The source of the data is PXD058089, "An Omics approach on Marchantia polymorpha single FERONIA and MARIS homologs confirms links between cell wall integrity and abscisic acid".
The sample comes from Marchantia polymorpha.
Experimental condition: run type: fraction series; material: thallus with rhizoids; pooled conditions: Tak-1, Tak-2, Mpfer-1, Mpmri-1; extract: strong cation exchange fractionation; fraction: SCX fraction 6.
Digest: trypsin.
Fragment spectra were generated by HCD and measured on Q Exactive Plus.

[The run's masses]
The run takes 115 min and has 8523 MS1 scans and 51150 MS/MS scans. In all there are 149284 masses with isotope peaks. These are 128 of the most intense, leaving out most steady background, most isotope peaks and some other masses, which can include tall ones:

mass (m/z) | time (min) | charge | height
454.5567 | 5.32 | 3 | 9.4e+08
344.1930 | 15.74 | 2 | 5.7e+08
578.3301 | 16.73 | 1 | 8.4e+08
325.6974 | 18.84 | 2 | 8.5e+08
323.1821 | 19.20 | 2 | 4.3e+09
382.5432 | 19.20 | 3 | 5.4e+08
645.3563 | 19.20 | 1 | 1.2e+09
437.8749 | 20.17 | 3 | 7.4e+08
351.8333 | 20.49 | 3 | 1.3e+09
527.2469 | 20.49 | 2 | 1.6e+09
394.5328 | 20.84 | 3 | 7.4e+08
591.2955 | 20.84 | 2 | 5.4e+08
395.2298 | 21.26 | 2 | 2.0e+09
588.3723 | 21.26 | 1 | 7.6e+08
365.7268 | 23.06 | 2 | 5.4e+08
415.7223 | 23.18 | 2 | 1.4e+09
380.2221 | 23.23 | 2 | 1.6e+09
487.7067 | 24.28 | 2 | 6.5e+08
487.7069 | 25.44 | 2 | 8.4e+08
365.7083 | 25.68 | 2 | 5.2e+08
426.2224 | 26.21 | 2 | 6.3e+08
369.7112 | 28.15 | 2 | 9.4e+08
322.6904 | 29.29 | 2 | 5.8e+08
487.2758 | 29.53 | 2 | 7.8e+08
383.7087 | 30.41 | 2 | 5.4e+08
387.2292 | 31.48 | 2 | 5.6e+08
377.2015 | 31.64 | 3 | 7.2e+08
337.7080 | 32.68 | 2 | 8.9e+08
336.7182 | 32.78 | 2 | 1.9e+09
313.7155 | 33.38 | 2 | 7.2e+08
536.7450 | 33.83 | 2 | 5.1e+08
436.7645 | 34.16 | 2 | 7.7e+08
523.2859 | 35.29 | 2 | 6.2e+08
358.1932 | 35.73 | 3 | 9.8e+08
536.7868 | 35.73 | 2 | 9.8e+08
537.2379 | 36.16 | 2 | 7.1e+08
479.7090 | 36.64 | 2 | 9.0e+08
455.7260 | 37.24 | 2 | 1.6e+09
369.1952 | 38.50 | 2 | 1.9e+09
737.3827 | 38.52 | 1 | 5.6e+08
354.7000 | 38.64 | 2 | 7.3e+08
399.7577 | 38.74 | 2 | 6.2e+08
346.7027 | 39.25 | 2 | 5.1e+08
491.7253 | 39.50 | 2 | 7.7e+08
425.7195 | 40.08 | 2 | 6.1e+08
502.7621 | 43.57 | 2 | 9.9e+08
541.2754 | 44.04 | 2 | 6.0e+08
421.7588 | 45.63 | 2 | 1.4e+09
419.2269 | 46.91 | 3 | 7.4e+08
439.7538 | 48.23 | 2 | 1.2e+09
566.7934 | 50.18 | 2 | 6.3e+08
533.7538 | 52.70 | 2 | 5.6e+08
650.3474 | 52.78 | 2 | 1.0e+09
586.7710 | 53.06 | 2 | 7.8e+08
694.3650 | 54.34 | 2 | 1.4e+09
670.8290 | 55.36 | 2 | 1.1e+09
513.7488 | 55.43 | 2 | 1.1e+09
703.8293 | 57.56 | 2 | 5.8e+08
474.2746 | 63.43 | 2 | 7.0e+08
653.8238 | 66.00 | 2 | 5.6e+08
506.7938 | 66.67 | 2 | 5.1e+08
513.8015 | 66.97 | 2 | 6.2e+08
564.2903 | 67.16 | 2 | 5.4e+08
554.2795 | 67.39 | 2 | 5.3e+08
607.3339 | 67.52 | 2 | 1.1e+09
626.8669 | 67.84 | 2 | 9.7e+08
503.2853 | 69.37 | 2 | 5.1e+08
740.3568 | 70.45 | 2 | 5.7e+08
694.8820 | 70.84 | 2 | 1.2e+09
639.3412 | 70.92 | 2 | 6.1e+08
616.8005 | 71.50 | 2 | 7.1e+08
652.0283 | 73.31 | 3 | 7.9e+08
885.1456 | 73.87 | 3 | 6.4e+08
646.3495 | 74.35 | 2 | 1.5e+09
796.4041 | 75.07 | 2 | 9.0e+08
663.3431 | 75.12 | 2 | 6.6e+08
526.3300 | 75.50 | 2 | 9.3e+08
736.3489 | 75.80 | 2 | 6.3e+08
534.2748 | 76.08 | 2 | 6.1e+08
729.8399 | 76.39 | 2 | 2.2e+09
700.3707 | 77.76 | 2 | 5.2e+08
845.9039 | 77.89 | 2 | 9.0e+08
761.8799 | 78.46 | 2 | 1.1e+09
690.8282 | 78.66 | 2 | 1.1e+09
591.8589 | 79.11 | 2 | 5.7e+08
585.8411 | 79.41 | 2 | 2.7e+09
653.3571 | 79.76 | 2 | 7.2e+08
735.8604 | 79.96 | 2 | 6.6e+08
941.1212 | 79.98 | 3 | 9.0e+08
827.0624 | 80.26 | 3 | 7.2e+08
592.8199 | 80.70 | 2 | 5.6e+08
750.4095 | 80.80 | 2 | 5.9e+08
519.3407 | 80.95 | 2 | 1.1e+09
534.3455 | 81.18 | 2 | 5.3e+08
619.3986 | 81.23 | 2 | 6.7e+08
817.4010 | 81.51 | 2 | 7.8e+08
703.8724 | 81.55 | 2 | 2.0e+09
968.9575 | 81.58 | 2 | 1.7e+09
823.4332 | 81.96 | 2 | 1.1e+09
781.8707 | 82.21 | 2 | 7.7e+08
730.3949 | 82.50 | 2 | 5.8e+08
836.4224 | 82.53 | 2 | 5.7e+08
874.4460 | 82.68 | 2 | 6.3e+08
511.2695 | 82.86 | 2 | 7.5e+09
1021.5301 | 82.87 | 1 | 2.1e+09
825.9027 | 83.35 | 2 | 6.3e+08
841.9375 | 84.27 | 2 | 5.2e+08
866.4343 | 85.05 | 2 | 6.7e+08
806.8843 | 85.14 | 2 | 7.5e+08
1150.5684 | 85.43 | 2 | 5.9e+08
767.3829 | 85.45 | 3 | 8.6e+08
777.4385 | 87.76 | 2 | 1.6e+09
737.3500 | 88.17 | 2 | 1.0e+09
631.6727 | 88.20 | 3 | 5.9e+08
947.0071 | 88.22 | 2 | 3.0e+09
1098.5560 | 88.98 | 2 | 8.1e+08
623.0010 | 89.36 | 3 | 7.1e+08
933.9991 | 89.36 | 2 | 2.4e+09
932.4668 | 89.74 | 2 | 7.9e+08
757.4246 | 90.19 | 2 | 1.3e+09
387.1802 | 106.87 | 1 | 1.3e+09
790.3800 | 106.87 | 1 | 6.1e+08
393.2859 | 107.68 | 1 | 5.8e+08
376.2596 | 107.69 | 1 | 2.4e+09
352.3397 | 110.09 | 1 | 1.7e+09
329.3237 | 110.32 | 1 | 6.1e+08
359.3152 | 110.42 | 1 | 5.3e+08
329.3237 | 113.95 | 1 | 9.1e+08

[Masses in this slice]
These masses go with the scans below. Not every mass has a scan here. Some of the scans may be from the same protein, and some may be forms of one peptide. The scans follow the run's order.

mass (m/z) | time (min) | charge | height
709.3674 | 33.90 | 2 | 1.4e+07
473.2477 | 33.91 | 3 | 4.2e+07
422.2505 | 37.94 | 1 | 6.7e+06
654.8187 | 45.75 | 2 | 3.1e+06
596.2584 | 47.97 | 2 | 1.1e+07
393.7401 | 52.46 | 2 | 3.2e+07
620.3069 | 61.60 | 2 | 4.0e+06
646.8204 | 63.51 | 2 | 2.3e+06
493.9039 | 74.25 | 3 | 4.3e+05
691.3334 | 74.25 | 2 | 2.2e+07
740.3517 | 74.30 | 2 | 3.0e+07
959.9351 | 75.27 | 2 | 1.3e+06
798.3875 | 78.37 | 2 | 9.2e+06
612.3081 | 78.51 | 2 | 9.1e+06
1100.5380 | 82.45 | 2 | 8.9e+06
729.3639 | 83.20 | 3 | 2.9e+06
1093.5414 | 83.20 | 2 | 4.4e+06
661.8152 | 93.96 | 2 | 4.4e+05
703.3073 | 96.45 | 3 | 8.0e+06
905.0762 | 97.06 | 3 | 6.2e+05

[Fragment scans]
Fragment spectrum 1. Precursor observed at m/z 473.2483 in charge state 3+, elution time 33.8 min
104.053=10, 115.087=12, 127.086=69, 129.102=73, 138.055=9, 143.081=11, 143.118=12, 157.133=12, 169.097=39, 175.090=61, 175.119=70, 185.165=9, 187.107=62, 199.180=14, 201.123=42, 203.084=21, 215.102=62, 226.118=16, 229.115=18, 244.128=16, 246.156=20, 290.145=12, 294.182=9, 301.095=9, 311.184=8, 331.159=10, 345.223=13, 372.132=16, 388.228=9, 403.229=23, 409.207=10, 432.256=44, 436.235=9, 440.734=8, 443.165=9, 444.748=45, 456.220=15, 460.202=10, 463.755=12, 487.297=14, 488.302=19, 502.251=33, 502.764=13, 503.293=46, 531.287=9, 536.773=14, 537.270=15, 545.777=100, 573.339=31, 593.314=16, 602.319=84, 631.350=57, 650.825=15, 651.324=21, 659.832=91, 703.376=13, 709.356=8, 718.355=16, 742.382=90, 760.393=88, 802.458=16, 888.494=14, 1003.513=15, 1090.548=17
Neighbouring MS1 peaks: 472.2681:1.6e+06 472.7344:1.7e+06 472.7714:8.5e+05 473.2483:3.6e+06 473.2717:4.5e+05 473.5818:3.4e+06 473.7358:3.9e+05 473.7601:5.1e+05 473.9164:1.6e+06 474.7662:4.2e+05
Peak labels: y1 +R = 175.119; y2 +A = 246.156; y3 +V = 345.223; y4 +S = 432.256; y5 +A = 503.293; y6 +Q = 631.350; y7 +E = 760.393; y8 +K = 888.494; y8++ = 444.748; y9 +D = 1003.513; y10 +S = 1090.548; y10++ = 545.777; y11++ +L = 602.319; y12++ +D = 659.832; b2 +VD = 215.102; y7-H2O = 742.382; y8-NH3++ = 436.235; y10-H2O++ = 536.773; y11-H2O++ = 593.314; y12-H2O++ = 650.825; y12-NH3++ = 651.324; a2 = 187.107; LS internal = 201.123; DK internal = 244.128; SDK internal = 331.159; SDKE internal = 460.202; y10-H2O++ iso1 = 537.270
Ranked matches:
- VDLSDKEQASVAR (confident)
Source protein: N-acyl-aliphatic-L-amino acid amidohydrolase (AXG93_2175s1230, A0A176W631)

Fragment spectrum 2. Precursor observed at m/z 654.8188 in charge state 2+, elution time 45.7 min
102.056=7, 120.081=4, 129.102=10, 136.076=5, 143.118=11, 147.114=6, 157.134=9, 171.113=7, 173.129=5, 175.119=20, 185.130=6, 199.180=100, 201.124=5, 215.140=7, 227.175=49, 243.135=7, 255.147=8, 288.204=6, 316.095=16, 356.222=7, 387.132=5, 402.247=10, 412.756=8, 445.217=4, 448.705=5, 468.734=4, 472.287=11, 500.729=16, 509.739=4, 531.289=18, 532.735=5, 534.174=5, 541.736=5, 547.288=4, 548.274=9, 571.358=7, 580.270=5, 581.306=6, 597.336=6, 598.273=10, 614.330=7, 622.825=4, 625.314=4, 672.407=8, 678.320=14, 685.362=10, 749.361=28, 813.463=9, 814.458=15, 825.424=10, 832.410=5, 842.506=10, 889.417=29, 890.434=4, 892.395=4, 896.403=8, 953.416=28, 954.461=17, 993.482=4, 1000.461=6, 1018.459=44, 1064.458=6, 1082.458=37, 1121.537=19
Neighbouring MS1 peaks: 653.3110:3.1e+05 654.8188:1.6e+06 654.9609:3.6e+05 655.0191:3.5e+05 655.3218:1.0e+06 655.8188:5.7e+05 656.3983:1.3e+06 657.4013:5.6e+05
Peak labels: y1 +R = 175.119; y2 +L = 288.204; y3 +N = 402.247; y4 +E = 531.289; y5 +M(ox) = 678.320; y6 +A = 749.361; y7 +M(ox) = 896.403; y7++ = 448.705; y8 +G = 953.416; y9 +E = 1082.458; y9++ = 541.736; y10++ +L = 598.273; b2 +LL = 227.175; b3 +E = 356.222; y5-CH4SO = 614.330; y6-CH4SO = 685.362; y8-CH4SO = 889.417; y9-CH4SO = 1018.459; y9-H2O = 1064.458; y9-H2O++ = 532.735; a2 = 199.180; LE-CO internal = 215.140; LE internal = 243.135; imm(E) = 102.056
Ranked matches:
- LLEGM(ox)AM(ox)ENLR (confident)
Source protein: N-acyl-aliphatic-L-amino acid amidohydrolase (AXG93_2175s1230, A0A176W631)

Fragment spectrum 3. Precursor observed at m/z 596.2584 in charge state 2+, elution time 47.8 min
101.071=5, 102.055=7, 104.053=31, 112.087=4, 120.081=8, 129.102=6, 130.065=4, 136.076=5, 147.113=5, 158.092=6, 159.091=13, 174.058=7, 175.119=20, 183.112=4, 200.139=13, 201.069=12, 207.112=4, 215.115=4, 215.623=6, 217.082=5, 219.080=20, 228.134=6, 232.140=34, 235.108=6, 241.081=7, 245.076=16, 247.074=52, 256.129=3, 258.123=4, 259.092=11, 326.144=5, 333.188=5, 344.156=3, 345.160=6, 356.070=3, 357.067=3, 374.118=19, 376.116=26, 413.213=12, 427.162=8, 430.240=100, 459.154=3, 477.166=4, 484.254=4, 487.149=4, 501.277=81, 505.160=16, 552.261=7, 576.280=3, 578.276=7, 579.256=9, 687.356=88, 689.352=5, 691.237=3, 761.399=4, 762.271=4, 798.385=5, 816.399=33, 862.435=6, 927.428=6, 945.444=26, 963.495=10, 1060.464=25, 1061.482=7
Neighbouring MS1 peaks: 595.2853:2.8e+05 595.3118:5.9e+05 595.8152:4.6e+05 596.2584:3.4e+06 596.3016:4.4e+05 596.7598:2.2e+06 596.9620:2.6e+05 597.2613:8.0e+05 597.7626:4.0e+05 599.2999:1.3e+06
Peak labels: y1 +R = 175.119; y3 +AS = 333.188; y4 +P = 430.240; y5 +A = 501.277; y6 +W = 687.356; y7 +E = 816.399; y8 +E = 945.444; y9 +D = 1060.464; b2 +MD = 247.074; b3 +E = 376.116; b4 +E = 505.160; b5 +W = 691.237; b6 +A = 762.271; y1-NH3 = 158.092; y4-NH3 = 413.213; y5-NH3 = 484.254; y7-H2O = 798.385; y8-H2O = 927.428; b4-H2O = 487.149; a2 = 219.080; a4 = 477.166; DE-CO internal = 217.082; EE-H2O internal = 241.081; DE internal = 245.076; PAS internal = 256.129; WA internal = 258.123; EE internal = 259.092; DEE internal = 374.118; imm(E) = 102.055; imm(M) = 104.053; imm(R-NH3) = 112.087; imm(W) = 159.091
Ranked matches:
- MDEEWAPASR (confident)
Source protein: N-acyl-aliphatic-L-amino acid amidohydrolase (AXG93_2175s1230, A0A176W631)

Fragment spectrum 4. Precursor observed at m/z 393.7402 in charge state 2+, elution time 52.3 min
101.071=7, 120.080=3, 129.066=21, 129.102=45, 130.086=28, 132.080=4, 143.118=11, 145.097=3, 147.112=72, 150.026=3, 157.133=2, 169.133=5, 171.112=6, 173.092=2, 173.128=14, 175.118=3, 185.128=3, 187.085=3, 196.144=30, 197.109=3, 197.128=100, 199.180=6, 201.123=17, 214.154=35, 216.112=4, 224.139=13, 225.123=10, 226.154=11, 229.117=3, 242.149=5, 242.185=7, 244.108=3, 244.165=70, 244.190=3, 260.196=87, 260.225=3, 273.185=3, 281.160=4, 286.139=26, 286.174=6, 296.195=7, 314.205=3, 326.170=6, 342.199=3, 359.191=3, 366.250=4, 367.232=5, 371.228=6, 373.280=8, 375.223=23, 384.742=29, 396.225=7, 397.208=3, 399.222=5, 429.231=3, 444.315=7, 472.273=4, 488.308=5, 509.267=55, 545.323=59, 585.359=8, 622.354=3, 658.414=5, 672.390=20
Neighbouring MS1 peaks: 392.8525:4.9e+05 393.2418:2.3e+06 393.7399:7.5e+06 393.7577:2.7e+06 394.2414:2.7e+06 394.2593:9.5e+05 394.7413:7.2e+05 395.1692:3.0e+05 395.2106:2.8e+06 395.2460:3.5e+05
Peak labels: y1 +K = 147.112; y2 +I = 260.196; y3 +D = 375.223; y4 +L = 488.308; y5 +G = 545.323; y6 +I = 658.414; b2 +QI = 242.149; y1-H2O = 129.102; y1-NH3 = 130.086; y2-H2O = 242.185; b2-H2O = 224.139; b2-NH3 = 225.123; b3-H2O = 281.160; b5-H2O = 509.267; b6-H2O = 622.354; a1 = 101.071; a2 = 214.154; IG-CO internal = 143.118; IG internal = 171.112; LD-CO internal = 201.123; LD internal = 229.117; GLD internal = 286.139; LDI internal = 342.199; IGLD internal = 399.222
Ranked matches:
- QIGLDIK (confident)
Source protein: N-acyl-aliphatic-L-amino acid amidohydrolase (AXG93_2175s1230, A0A176W631)

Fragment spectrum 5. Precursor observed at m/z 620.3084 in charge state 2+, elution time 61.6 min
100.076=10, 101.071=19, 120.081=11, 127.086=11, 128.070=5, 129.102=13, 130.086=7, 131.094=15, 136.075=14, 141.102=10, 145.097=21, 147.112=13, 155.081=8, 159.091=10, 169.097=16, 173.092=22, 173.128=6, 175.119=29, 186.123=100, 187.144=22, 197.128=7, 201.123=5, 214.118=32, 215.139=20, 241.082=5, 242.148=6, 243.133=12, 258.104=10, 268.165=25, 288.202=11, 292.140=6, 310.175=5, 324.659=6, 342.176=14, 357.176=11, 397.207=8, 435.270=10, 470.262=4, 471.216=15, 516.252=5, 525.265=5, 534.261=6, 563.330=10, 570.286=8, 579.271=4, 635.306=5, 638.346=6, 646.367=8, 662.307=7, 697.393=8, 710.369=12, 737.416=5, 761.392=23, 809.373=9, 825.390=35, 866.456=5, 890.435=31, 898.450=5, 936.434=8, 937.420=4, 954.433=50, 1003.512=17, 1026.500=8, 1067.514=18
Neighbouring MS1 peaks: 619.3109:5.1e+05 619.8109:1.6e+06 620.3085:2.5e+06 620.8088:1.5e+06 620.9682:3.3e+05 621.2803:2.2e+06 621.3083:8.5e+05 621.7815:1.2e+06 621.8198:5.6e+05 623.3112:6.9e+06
Peak labels: y1 +R = 175.119; y2 +L = 288.202; y3 +F = 435.270; y4 +Q = 563.330; y5 +M(ox) = 710.369; y6 +D = 825.390; y7 +E = 954.433; y8 +I = 1067.514; y8++ = 534.261; b2 +AT = 173.092; y5-CH4SO = 646.367; y6-CH4SO = 761.392; y7-CH4SO = 890.435; y8-CH4SO = 1003.512; b2-H2O = 155.081; b3-H2O = 268.165; b4-H2O = 397.207; a2 = 145.097; imm(Q) = 101.071; imm(F) = 120.081
Ranked matches:
- ATIEDM(ox)QFLR (confident)
Source protein: Prefoldin subunit 3 (AXG93_517s1130, A0A176VI30)

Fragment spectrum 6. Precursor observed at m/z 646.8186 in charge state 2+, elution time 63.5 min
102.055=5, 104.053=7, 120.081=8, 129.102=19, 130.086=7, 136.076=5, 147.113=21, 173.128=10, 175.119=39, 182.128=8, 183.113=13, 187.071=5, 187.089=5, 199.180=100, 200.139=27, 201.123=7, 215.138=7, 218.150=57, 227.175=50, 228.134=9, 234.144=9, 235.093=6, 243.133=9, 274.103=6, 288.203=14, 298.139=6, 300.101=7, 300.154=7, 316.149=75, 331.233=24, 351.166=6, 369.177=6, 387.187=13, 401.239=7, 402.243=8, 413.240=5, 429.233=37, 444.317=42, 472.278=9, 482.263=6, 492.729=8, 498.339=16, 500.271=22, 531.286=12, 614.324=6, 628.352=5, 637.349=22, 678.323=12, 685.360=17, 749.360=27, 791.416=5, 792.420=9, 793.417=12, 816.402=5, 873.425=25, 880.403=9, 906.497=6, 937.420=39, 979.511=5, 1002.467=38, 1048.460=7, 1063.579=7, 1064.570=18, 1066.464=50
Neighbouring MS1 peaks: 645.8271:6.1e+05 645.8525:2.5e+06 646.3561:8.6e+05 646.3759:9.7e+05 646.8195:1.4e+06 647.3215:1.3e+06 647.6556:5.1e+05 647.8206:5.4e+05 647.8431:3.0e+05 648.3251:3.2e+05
Compared with scan 2, this peptide measures about 16.00 Da lighter. Recurring here: that scan's b2, y1, y2, y3, y4, y5 and y6. Moved by the same mass: that scan's y7 to 880.403, y8 to 937.420, y9 to 1066.464.
Peak labels: y1 +R = 175.119; y2 +L = 288.203; y3 +N = 402.243; y4 +E = 531.286; y5 +M(ox) = 678.323; y6 +A = 749.360; y7 +M = 880.403; y8 +G = 937.420; y9 +E = 1066.464; b2 +LL = 227.175; b4 +EG = 413.240; y5-CH4SO = 614.324; y6-CH4SO = 685.360; y7-CH4SO = 816.402; y8-CH4SO = 873.425; y9-CH4SO = 1002.467; y9-H2O = 1048.460; a2 = 199.180; LEG internal = 300.154; imm(E) = 102.055; imm(M) = 104.053
Ranked matches:
- LLEGMAM(ox)ENLR (confident)
Source protein: N-acyl-aliphatic-L-amino acid amidohydrolase (AXG93_2175s1230, A0A176W631)

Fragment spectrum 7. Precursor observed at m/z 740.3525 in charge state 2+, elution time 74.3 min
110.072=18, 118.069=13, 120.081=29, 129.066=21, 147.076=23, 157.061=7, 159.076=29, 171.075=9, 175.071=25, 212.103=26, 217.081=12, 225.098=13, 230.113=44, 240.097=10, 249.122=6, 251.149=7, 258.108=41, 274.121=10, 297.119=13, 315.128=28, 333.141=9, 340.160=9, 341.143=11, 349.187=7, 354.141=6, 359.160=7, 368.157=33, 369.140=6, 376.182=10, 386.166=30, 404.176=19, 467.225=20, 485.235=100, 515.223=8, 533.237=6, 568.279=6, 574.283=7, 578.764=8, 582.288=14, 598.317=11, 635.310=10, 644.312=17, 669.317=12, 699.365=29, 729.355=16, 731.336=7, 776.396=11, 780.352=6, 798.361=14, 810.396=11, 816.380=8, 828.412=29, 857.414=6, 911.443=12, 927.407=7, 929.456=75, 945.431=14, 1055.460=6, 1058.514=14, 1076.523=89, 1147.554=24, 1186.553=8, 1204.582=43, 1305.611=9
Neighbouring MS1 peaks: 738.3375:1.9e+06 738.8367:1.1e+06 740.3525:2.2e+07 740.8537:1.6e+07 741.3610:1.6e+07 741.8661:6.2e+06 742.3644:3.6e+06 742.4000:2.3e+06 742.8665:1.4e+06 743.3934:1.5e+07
Peak labels: y4 = 485.235; y5 +I = 598.317; y6 +T = 699.365; y7 +E = 828.412; y8 +T = 929.456; y9 +F = 1076.523; y10 +A = 1147.554; y10++ = 574.283; y11 +G = 1204.582; b2 +SS = 175.071; b4 +TG = 333.141; b5 +A = 404.176; y4-H2O = 467.225; y7-H2O = 810.396; y8-H2O = 911.443; y9-H2O = 1058.514; y12-H2O++ = 644.312; b2-H2O = 157.061; b3-H2O = 258.108; b4-H2O = 315.128; b5-H2O = 386.166; b6-H2O = 533.237; a2 = 147.076; a5 = 376.182; GA internal = 129.066; TG internal = 159.076; TGA-H2O internal = 212.103; SE internal = 217.081; HS internal = 225.098; TGA internal = 230.113; FT internal = 249.122; IH internal = 251.149; HSE internal = 354.141; imm(H) = 110.072; imm(F) = 120.081
Ranked matches:
- SSTGAFTETIHSEL (confident)
Source protein: N-acyl-aliphatic-L-amino acid amidohydrolase (AXG93_2175s1230, A0A176W631)

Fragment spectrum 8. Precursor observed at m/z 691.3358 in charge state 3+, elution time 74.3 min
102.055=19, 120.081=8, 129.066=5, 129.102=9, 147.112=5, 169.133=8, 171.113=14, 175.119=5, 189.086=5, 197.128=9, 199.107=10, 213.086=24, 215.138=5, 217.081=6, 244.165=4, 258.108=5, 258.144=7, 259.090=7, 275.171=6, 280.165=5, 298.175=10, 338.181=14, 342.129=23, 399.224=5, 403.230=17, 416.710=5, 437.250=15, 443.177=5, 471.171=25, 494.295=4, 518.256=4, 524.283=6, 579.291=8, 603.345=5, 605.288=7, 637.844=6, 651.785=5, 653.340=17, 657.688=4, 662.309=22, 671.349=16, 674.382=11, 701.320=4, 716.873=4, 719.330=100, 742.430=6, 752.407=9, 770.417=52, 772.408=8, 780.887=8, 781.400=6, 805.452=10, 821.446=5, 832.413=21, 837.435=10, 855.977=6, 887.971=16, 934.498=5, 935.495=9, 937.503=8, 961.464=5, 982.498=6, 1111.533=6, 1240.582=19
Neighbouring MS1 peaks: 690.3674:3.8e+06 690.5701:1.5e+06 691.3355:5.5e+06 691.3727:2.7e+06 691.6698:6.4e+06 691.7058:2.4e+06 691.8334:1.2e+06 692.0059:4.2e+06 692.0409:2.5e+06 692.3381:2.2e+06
Peak labels: y1 +K = 147.112; y2 +Q = 275.171; y4 +GA = 403.230; y5 +D = 518.256; y6 +S = 605.288; y7 +G = 662.309; y8 +G = 719.330; y9 +I = 832.413; y9++ = 416.710; y10 +E = 961.464; y14++ = 701.320; b3 +SIH = 338.181; b4 +V = 437.250; b5 +S = 524.283; b6 +F = 671.349; b7 +V = 770.417; b9 +PD = 982.498; b10 +E = 1111.533; b11 +E = 1240.582; y1-H2O = 129.102; y2-NH3 = 258.144; b6-H2O = 653.340; b7-H2O = 752.407; GA internal = 129.066; VP-CO internal = 169.133; IG internal = 171.113; VP internal = 197.128; PD internal = 213.086; EE internal = 259.090; PDE internal = 342.129; PDEE internal = 471.171; imm(E) = 102.055; imm(F) = 120.081
Ranked matches:
- SIHVSFVPDEEIGGSDGAQK (confident)
Source protein: N-acyl-aliphatic-L-amino acid amidohydrolase (AXG93_2175s1230, A0A176W631)
Likely also present: SETENFASLVER (2+, m/z 691.34): y1 = 175.119; b2 = 217.081; y5 = 603.345; y6 = 674.382; y7 = 821.446; y8 = 935.495

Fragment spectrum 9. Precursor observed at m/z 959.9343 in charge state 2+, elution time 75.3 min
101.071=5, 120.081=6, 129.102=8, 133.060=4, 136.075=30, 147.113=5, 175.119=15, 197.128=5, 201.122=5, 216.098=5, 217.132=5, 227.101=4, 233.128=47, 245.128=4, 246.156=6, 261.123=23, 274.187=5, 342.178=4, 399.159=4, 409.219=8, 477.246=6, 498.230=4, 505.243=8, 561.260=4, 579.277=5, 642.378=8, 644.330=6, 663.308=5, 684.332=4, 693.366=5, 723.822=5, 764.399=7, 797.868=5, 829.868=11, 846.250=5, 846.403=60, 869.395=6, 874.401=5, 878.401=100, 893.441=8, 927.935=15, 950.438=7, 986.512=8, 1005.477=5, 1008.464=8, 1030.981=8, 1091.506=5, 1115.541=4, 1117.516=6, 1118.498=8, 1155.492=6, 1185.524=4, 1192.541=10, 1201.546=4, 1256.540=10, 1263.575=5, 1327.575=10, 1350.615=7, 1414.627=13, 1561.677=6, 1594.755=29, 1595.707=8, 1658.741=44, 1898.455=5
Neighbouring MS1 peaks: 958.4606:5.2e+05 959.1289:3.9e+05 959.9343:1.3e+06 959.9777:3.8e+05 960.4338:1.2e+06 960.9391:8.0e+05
Peak labels: y1 +R = 175.119; y2 +A = 246.156; y3 +Y = 409.219; y6 +GNI = 693.366; y7 +A = 764.399; y8 +E = 893.441; y9 +D = 1008.464; y10 +M(ox) = 1155.492; y11 +T = 1256.540; y12 +A = 1327.575; y13 +S = 1414.627; y14 +F = 1561.677; y15 +P = 1658.741; y15++ = 829.868; y16++ +P = 878.401; b2 +YP = 261.123; b4 +PF = 505.243; b6 +SA = 663.308; y10-CH4SO = 1091.506; y13-CH4SO = 1350.615; y15-CH4SO++ = 797.868; y16-CH4SO++ = 846.403; y16-H2O++ = 869.395; a2 = 233.128; a4 = 477.246; parent-CH4SO++ = 927.935; PF-CO internal = 217.132; PF internal = 245.128; PPF internal = 342.178; imm(F) = 120.081; imm(Y) = 136.075
Ranked matches:
- YPPFSATM(ox)DEAGNIYAR (confident)
Source protein: N-acyl-aliphatic-L-amino acid amidohydrolase (AXG93_2175s1230, A0A176W631)

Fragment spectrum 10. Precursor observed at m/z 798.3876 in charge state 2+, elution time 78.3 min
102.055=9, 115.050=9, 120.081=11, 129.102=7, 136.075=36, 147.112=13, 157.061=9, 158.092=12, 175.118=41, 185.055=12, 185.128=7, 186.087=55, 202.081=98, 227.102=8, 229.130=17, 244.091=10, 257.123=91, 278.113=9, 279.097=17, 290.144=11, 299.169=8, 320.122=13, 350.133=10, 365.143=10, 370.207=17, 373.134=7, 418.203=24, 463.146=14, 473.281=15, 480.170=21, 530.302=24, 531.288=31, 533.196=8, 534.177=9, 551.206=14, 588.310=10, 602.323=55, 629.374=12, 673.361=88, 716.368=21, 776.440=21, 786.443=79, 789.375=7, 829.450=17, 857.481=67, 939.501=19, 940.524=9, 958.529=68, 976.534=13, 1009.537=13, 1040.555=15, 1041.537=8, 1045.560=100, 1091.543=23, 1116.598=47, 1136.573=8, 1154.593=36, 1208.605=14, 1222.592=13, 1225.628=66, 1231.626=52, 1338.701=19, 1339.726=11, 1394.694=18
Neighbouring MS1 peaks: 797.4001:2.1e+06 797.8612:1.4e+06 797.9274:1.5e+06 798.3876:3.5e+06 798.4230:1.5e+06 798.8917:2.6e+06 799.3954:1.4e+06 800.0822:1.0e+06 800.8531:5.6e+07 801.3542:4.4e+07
Peak labels: y1 +R = 175.118; y2 +D = 290.144; y3 +Q = 418.203; y4 +L = 531.288; y5 +A = 602.323; y6 +A = 673.361; y7 +L = 786.443; y8 +A = 857.481; y9 +T = 958.529; y10 +S = 1045.560; y11 +A = 1116.598; y12 +D = 1231.626; y13 +Y = 1394.694; b2 +SN = 202.081; b3 +Y = 365.143; b4 +D = 480.170; b5 +A = 551.206; y1-NH3 = 158.092; y9-H2O = 940.524; b2-NH3 = 185.055; b4-NH3 = 463.146; b5-H2O = 533.196; b5-NH3 = 534.177; parent-H2O++ = 789.375; AL internal = 185.128; QD internal = 244.091; NY internal = 278.113; YD internal = 279.097; YDA internal = 350.133; imm(Y) = 136.075
Ranked matches:
- SNYDASTALAALQDR (confident)
Source protein: Prefoldin subunit 3 (AXG93_517s1130, A0A176VI30)

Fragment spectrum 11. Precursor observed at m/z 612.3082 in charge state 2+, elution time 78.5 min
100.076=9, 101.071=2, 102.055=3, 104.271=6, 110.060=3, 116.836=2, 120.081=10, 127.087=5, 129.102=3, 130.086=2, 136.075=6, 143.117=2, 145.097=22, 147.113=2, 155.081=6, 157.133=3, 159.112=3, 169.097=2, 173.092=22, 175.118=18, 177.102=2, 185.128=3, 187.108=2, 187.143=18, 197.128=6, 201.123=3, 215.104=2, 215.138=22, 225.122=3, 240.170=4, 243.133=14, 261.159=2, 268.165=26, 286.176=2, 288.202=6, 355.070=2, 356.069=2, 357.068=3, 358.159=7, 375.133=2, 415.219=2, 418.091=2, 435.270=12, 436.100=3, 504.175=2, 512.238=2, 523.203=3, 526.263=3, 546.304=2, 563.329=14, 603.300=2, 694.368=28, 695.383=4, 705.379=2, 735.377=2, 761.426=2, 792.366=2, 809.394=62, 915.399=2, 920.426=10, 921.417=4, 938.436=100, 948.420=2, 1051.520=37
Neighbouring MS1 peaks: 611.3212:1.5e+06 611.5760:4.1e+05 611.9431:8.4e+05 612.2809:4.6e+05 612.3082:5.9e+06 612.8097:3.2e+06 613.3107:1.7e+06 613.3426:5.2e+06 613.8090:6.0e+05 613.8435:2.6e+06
Against scan 5, the neutral mass is about 16.00 Da lighter. Recurring here: that scan's b2, y1, y2, y3 and y4. Shifted by that mass, divided by the ion's charge: that scan's y5 to 694.368, y6 to 809.394, y7 to 938.436, y8 to 1051.520, y8++ to 526.263.
Peak labels: y1 +R = 175.118; y2 +L = 288.202; y3 +F = 435.270; y4 +Q = 563.329; y5 +M = 694.368; y6 +D = 809.394; y7 +E = 938.436; y8 +I = 1051.520; y8++ = 526.263; b2 +AT = 173.092; b3 +I = 286.176; b4 +E = 415.219; y4-NH3 = 546.304; y6-NH3 = 792.366; y7-H2O = 920.426; y7-NH3 = 921.417; b2-H2O = 155.081; b3-H2O = 268.165; b5-H2O = 512.238; a2 = 145.097; parent-H2O++ = 603.300; TI-CO internal = 187.143; TI-H2O internal = 197.128; TI internal = 215.138; IE-H2O internal = 225.122; IE internal = 243.133; FL internal = 261.159; IED internal = 358.159; DMQ internal = 375.133; EDMQ internal = 504.175; imm(Q) = 101.071; imm(E) = 102.055; imm(F) = 120.081
Ranked matches:
- ATIEDMQFLR (confident)
Source protein: Prefoldin subunit 3 (AXG93_517s1130, A0A176VI30)

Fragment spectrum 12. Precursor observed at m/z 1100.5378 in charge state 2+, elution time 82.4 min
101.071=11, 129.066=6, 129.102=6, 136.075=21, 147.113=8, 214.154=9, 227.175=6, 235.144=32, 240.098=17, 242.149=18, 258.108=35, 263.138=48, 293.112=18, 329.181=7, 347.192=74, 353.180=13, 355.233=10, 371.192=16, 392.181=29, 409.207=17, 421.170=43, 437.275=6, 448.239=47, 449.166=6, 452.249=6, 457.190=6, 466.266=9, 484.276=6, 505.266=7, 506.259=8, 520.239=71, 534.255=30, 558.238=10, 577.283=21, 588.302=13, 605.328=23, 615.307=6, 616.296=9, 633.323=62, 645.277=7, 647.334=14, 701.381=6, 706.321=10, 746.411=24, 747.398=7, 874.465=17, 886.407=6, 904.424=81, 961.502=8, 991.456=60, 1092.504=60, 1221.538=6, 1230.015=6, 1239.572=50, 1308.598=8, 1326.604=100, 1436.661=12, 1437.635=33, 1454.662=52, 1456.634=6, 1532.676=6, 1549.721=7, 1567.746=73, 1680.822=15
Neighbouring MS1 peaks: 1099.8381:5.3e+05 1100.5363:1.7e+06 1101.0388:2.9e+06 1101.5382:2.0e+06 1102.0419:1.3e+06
Peak labels: y1 +K = 147.113; y3 +P(ox)S = 347.192; y4 +T = 448.239; y5 +E = 577.283; y6 +E = 706.321; y8 +PT = 904.424; y9 +S = 991.456; y10 +T = 1092.504; y11 +F = 1239.572; y12 +S = 1326.604; y13 +Q = 1454.662; y14 +L = 1567.746; y15 +I = 1680.822; b2 +VY = 263.138; b3 +E = 392.181; b4 +Q = 520.239; b5 +I = 633.323; b6 +L = 746.411; b7 +Q = 874.465; b8 +S = 961.502; y1-H2O = 129.102; y3-H2O = 329.181; y8-H2O = 886.407; y12-H2O = 1308.598; y13-H2O = 1436.661; y13-NH3 = 1437.635; b5-H2O = 615.307; b5-NH3 = 616.296; a2 = 235.144; a5 = 605.328; QI-CO internal = 214.154; IL internal = 227.175; EQ-H2O internal = 240.098; QI internal = 242.149; EQ internal = 258.108; YE internal = 293.112; EQI-H2O internal = 353.180; QIL internal = 355.233; EQI internal = 371.192; YEQ internal = 421.170; PTEE internal = 457.190; EQIL internal = 484.276; YEQI internal = 534.255; PTEET internal = 558.238; imm(Q) = 101.071; imm(Y) = 136.075
Ranked matches:
- VYEQILQSFTSPTEETP(ox)SK (likely)
Source protein: N-acyl-aliphatic-L-amino acid amidohydrolase (AXG93_2175s1230, A0A176W631), if the peptide is right

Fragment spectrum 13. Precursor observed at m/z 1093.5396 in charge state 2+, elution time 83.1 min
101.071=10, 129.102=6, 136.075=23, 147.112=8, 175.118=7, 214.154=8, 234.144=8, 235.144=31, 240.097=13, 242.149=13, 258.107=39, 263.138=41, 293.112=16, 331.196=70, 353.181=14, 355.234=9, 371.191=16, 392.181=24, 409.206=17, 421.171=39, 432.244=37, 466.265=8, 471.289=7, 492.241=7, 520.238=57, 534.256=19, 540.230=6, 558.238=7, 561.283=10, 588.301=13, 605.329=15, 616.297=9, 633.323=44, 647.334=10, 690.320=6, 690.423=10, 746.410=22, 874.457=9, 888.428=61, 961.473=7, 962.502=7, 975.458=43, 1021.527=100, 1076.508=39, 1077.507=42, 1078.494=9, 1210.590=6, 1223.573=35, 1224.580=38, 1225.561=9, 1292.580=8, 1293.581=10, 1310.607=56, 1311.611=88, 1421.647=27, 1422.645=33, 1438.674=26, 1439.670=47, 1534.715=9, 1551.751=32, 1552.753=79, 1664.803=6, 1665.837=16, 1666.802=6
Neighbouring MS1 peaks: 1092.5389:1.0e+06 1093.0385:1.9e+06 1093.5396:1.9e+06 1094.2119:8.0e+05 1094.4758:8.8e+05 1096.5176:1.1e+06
Peak labels: y1 +K = 147.112; y2 +S = 234.144; y3 +P = 331.196; y4 +T = 432.244; y5 +E = 561.283; y8 +PTE = 888.428; y9 +S = 975.458; y10 +T = 1076.508; y11 +F = 1223.573; y12 +S = 1310.607; y13 +Q = 1438.674; y14 +L = 1551.751; y17++ +EQI = 961.473; b2 +VY = 263.138; b3 +E = 392.181; b4 +Q = 520.238; b5 +I = 633.323; b6 +L = 746.410; b7 +Q = 874.457; y1-H2O = 129.102; y12-NH3 = 1293.581; y13-NH3 = 1421.647; y14-NH3 = 1534.715; b5-NH3 = 616.297; a2 = 235.144; a4 = 492.241; a5 = 605.329; QI-CO internal = 214.154; EQ-H2O internal = 240.097; QI internal = 242.149; EQ internal = 258.107; YE internal = 293.112; EQI-H2O internal = 353.181; QIL internal = 355.234; EQI internal = 371.191; YEQ internal = 421.171; YEQI internal = 534.256; PTEET internal = 558.238; imm(Q) = 101.071; imm(Y) = 136.075; y10 iso1 = 1077.507; y11 iso1 = 1224.580; y12 iso1 = 1311.611; y13-NH3 iso1 = 1422.645; y13 iso1 = 1439.670; y14 iso1 = 1552.753
Ranked matches:
- VYEQILQSFTSPTEETPSK picked at isotope +2 (confident)
Source protein: N-acyl-aliphatic-L-amino acid amidohydrolase (AXG93_2175s1230, A0A176W631)

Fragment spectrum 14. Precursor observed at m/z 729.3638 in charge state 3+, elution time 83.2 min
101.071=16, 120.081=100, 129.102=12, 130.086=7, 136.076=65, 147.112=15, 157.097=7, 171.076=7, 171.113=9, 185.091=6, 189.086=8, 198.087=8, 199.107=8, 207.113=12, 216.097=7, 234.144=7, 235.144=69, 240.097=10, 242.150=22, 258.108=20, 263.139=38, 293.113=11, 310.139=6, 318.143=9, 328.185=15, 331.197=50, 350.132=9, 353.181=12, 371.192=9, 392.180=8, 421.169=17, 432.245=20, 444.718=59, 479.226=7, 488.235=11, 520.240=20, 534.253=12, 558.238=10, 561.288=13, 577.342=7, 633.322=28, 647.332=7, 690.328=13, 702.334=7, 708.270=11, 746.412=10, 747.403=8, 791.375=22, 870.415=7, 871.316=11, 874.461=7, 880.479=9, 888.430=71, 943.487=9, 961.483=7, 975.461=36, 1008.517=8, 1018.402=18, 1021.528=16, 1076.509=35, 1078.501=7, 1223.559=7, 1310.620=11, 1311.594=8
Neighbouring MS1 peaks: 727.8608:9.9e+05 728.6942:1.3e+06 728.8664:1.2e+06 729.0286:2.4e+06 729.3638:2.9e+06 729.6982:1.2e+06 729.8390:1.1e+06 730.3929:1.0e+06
Peak labels: y1 +K = 147.112; y2 +S = 234.144; y3 +P = 331.197; y4 +T = 432.245; y5 +E = 561.288; y6 +E = 690.328; y7 +T = 791.375; y8 +P = 888.430; y8++ = 444.718; y9 +S = 975.461; y9++ = 488.235; y10 +T = 1076.509; y12 +SF = 1310.620; b2 +VY = 263.139; b3 +E = 392.180; b4 +Q = 520.240; b5 +I = 633.322; b6 +L = 746.412; b7 +Q = 874.461; y1-H2O = 129.102; y1-NH3 = 130.086; y3-H2O++ = 157.097; y8-H2O = 870.415; y9-H2O++ = 479.226; b8-H2O = 943.487; a2 = 235.144; TS-H2O internal = 171.076; PT-CO internal = 171.113; SP internal = 185.091; TS internal = 189.086; QS-H2O internal = 198.087; PT internal = 199.107; QS internal = 216.097; EQ-H2O internal = 240.097; QI internal = 242.150; EQ internal = 258.108; YE internal = 293.113; EQI-H2O internal = 353.181; EQI internal = 371.192; YEQ internal = 421.169; YEQI internal = 534.253; PTEET internal = 558.238; imm(Q) = 101.071; imm(F) = 120.081; imm(Y) = 136.076
Ranked matches:
- VYEQILQSFTSPTEETPSK picked at isotope +2 (confident)
Source protein: N-acyl-aliphatic-L-amino acid amidohydrolase (AXG93_2175s1230, A0A176W631)

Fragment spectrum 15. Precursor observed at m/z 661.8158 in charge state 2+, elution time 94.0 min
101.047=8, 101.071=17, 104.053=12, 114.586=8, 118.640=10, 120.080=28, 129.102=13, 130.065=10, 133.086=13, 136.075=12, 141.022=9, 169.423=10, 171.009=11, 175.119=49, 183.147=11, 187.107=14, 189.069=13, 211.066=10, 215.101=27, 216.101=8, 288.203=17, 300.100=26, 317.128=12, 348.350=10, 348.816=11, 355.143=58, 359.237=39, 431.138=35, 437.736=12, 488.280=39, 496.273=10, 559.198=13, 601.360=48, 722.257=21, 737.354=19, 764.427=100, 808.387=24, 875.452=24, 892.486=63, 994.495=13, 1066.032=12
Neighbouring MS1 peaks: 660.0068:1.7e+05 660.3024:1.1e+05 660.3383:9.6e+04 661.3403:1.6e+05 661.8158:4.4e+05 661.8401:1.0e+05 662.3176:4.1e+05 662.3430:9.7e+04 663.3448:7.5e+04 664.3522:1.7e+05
Peak labels: y1 +R = 175.119; y2 +I = 288.203; y3 +A = 359.237; y4 +E = 488.280; y5 +L = 601.360; y6 +Y = 764.427; y7 +Q = 892.486; b3 +C(pyrocam)VG = 300.100; b4 +M = 431.138; b5 +Q = 559.198; b6 +Y = 722.257; y7-NH3 = 875.452; y7-H2O++ = 437.736; GM internal = 189.069; GMQ internal = 317.128; imm(Q) = 101.071; imm(M) = 104.053; imm(Y) = 136.075
Ranked matches:
- C(pyrocam)VGMQYLEAIR (likely)
Source protein: N-acyl-aliphatic-L-amino acid amidohydrolase (AXG93_2175s1230, A0A176W631), if the peptide is right

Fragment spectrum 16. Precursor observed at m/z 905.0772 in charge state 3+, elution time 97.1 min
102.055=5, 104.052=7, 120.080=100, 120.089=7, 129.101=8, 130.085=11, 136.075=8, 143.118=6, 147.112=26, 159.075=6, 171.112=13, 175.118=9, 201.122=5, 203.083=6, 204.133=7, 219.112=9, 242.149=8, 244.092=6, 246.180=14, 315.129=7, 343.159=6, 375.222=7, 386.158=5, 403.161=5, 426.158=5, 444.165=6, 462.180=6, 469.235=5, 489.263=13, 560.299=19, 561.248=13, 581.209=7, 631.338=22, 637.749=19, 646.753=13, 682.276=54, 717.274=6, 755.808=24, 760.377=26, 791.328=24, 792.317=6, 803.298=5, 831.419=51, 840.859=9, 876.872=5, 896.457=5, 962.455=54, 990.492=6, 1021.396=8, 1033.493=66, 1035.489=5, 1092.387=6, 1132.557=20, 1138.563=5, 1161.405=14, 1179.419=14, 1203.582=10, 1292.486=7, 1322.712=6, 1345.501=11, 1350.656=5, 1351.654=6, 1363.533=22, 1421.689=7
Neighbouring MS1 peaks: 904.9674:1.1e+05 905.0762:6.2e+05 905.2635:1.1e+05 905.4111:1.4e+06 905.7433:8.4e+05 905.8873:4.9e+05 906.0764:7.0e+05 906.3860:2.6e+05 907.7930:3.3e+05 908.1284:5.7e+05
Peak labels: y1 +K = 147.112; y2 +V = 246.180; y3 +E = 375.222; y4 +N = 489.263; y5 +A = 560.299; y6 +A = 631.338; y7 +E = 760.377; y8 +A = 831.419; y9 +M = 962.455; y10 +A = 1033.493; y11 +V = 1132.557; y13 +FA = 1350.656; y14 +A = 1421.689; b2 +AS = 159.075; b5 +SSE = 462.180; b6 +V = 561.248; b11 = 1092.387; b12 +S = 1179.419; b14 +LA = 1363.533; y1-H2O = 129.101; y1-NH3 = 130.085; b4-H2O = 315.129; b5-H2O = 444.165; b12-H2O = 1161.405; AV-CO internal = 143.118; AV internal = 171.112; SL internal = 201.122; AM internal = 203.083; AF internal = 219.112; AVA internal = 242.149; NE internal = 244.092; NEV internal = 343.159; AMAE internal = 403.161; imm(E) = 102.055; imm(M) = 104.052; imm(F) = 120.080; y13 iso1 = 1351.654
Ranked matches:
- ASSSEVDDDADSLAFAVAMAEAANEVK (confident)
Source protein: Protein Iojap, chloroplastic (AXG93_1027s1070, A0A176W466)

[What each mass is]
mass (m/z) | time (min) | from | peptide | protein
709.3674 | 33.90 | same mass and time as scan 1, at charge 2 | VDLSDKEQASVAR | N-acyl-aliphatic-L-amino acid amidohydrolase (A0A176W631)
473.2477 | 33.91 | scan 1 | VDLSDKEQASVAR | N-acyl-aliphatic-L-amino acid amidohydrolase (A0A176W631)
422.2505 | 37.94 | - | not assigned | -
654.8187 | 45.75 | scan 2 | LLEGM(ox)AM(ox)ENLR | N-acyl-aliphatic-L-amino acid amidohydrolase (A0A176W631)
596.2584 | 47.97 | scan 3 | MDEEWAPASR | N-acyl-aliphatic-L-amino acid amidohydrolase (A0A176W631)
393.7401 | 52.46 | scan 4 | QIGLDIK | N-acyl-aliphatic-L-amino acid amidohydrolase (A0A176W631)
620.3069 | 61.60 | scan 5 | ATIEDM(ox)QFLR | Prefoldin subunit 3 (A0A176VI30)
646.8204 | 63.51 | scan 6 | LLEGMAM(ox)ENLR | N-acyl-aliphatic-L-amino acid amidohydrolase (A0A176W631)
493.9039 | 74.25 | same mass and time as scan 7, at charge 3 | SSTGAFTETIHSEL | N-acyl-aliphatic-L-amino acid amidohydrolase (A0A176W631)
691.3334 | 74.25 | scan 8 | SIHVSFVPDEEIGGSDGAQK | N-acyl-aliphatic-L-amino acid amidohydrolase (A0A176W631)
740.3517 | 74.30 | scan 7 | SSTGAFTETIHSEL | N-acyl-aliphatic-L-amino acid amidohydrolase (A0A176W631)
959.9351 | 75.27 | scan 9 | YPPFSATM(ox)DEAGNIYAR | N-acyl-aliphatic-L-amino acid amidohydrolase (A0A176W631)
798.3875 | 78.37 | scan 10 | SNYDASTALAALQDR | Prefoldin subunit 3 (A0A176VI30)
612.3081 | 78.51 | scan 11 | ATIEDMQFLR | Prefoldin subunit 3 (A0A176VI30)
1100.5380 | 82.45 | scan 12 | VYEQILQSFTSPTEETP(ox)SK (uncertain) | N-acyl-aliphatic-L-amino acid amidohydrolase (A0A176W631), if the peptide is right
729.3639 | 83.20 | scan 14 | VYEQILQSFTSPTEETPSK picked at isotope +2 | N-acyl-aliphatic-L-amino acid amidohydrolase (A0A176W631)
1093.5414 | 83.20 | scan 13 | VYEQILQSFTSPTEETPSK picked at isotope +2 | N-acyl-aliphatic-L-amino acid amidohydrolase (A0A176W631)
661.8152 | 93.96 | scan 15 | C(pyrocam)VGMQYLEAIR (uncertain) | N-acyl-aliphatic-L-amino acid amidohydrolase (A0A176W631), if the peptide is right
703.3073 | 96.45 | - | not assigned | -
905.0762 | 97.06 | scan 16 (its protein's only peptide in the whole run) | ASSSEVDDDADSLAFAVAMAEAANEVK | Protein Iojap, chloroplastic (A0A176W466) (rests on one peptide)

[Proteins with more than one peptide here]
- Scans 1, 2, 3, 4, 6, 7, 8, 9, 13 and 14: 8 peptides of N-acyl-aliphatic-L-amino acid amidohydrolase (AXG93_2175s1230, A0A176W631). These scans cover residues 40-52, 81-87, 130-146, 175-194, 247-257, 332-341 and 439-471 of its 471 residues. Scans 12 and 15 may belong here too.
- Scans 5, 10 and 11: 2 peptides of Prefoldin subunit 3 (AXG93_517s1130, A0A176VI30). These scans cover residues 29-43 and 144-153 of its 187 residues.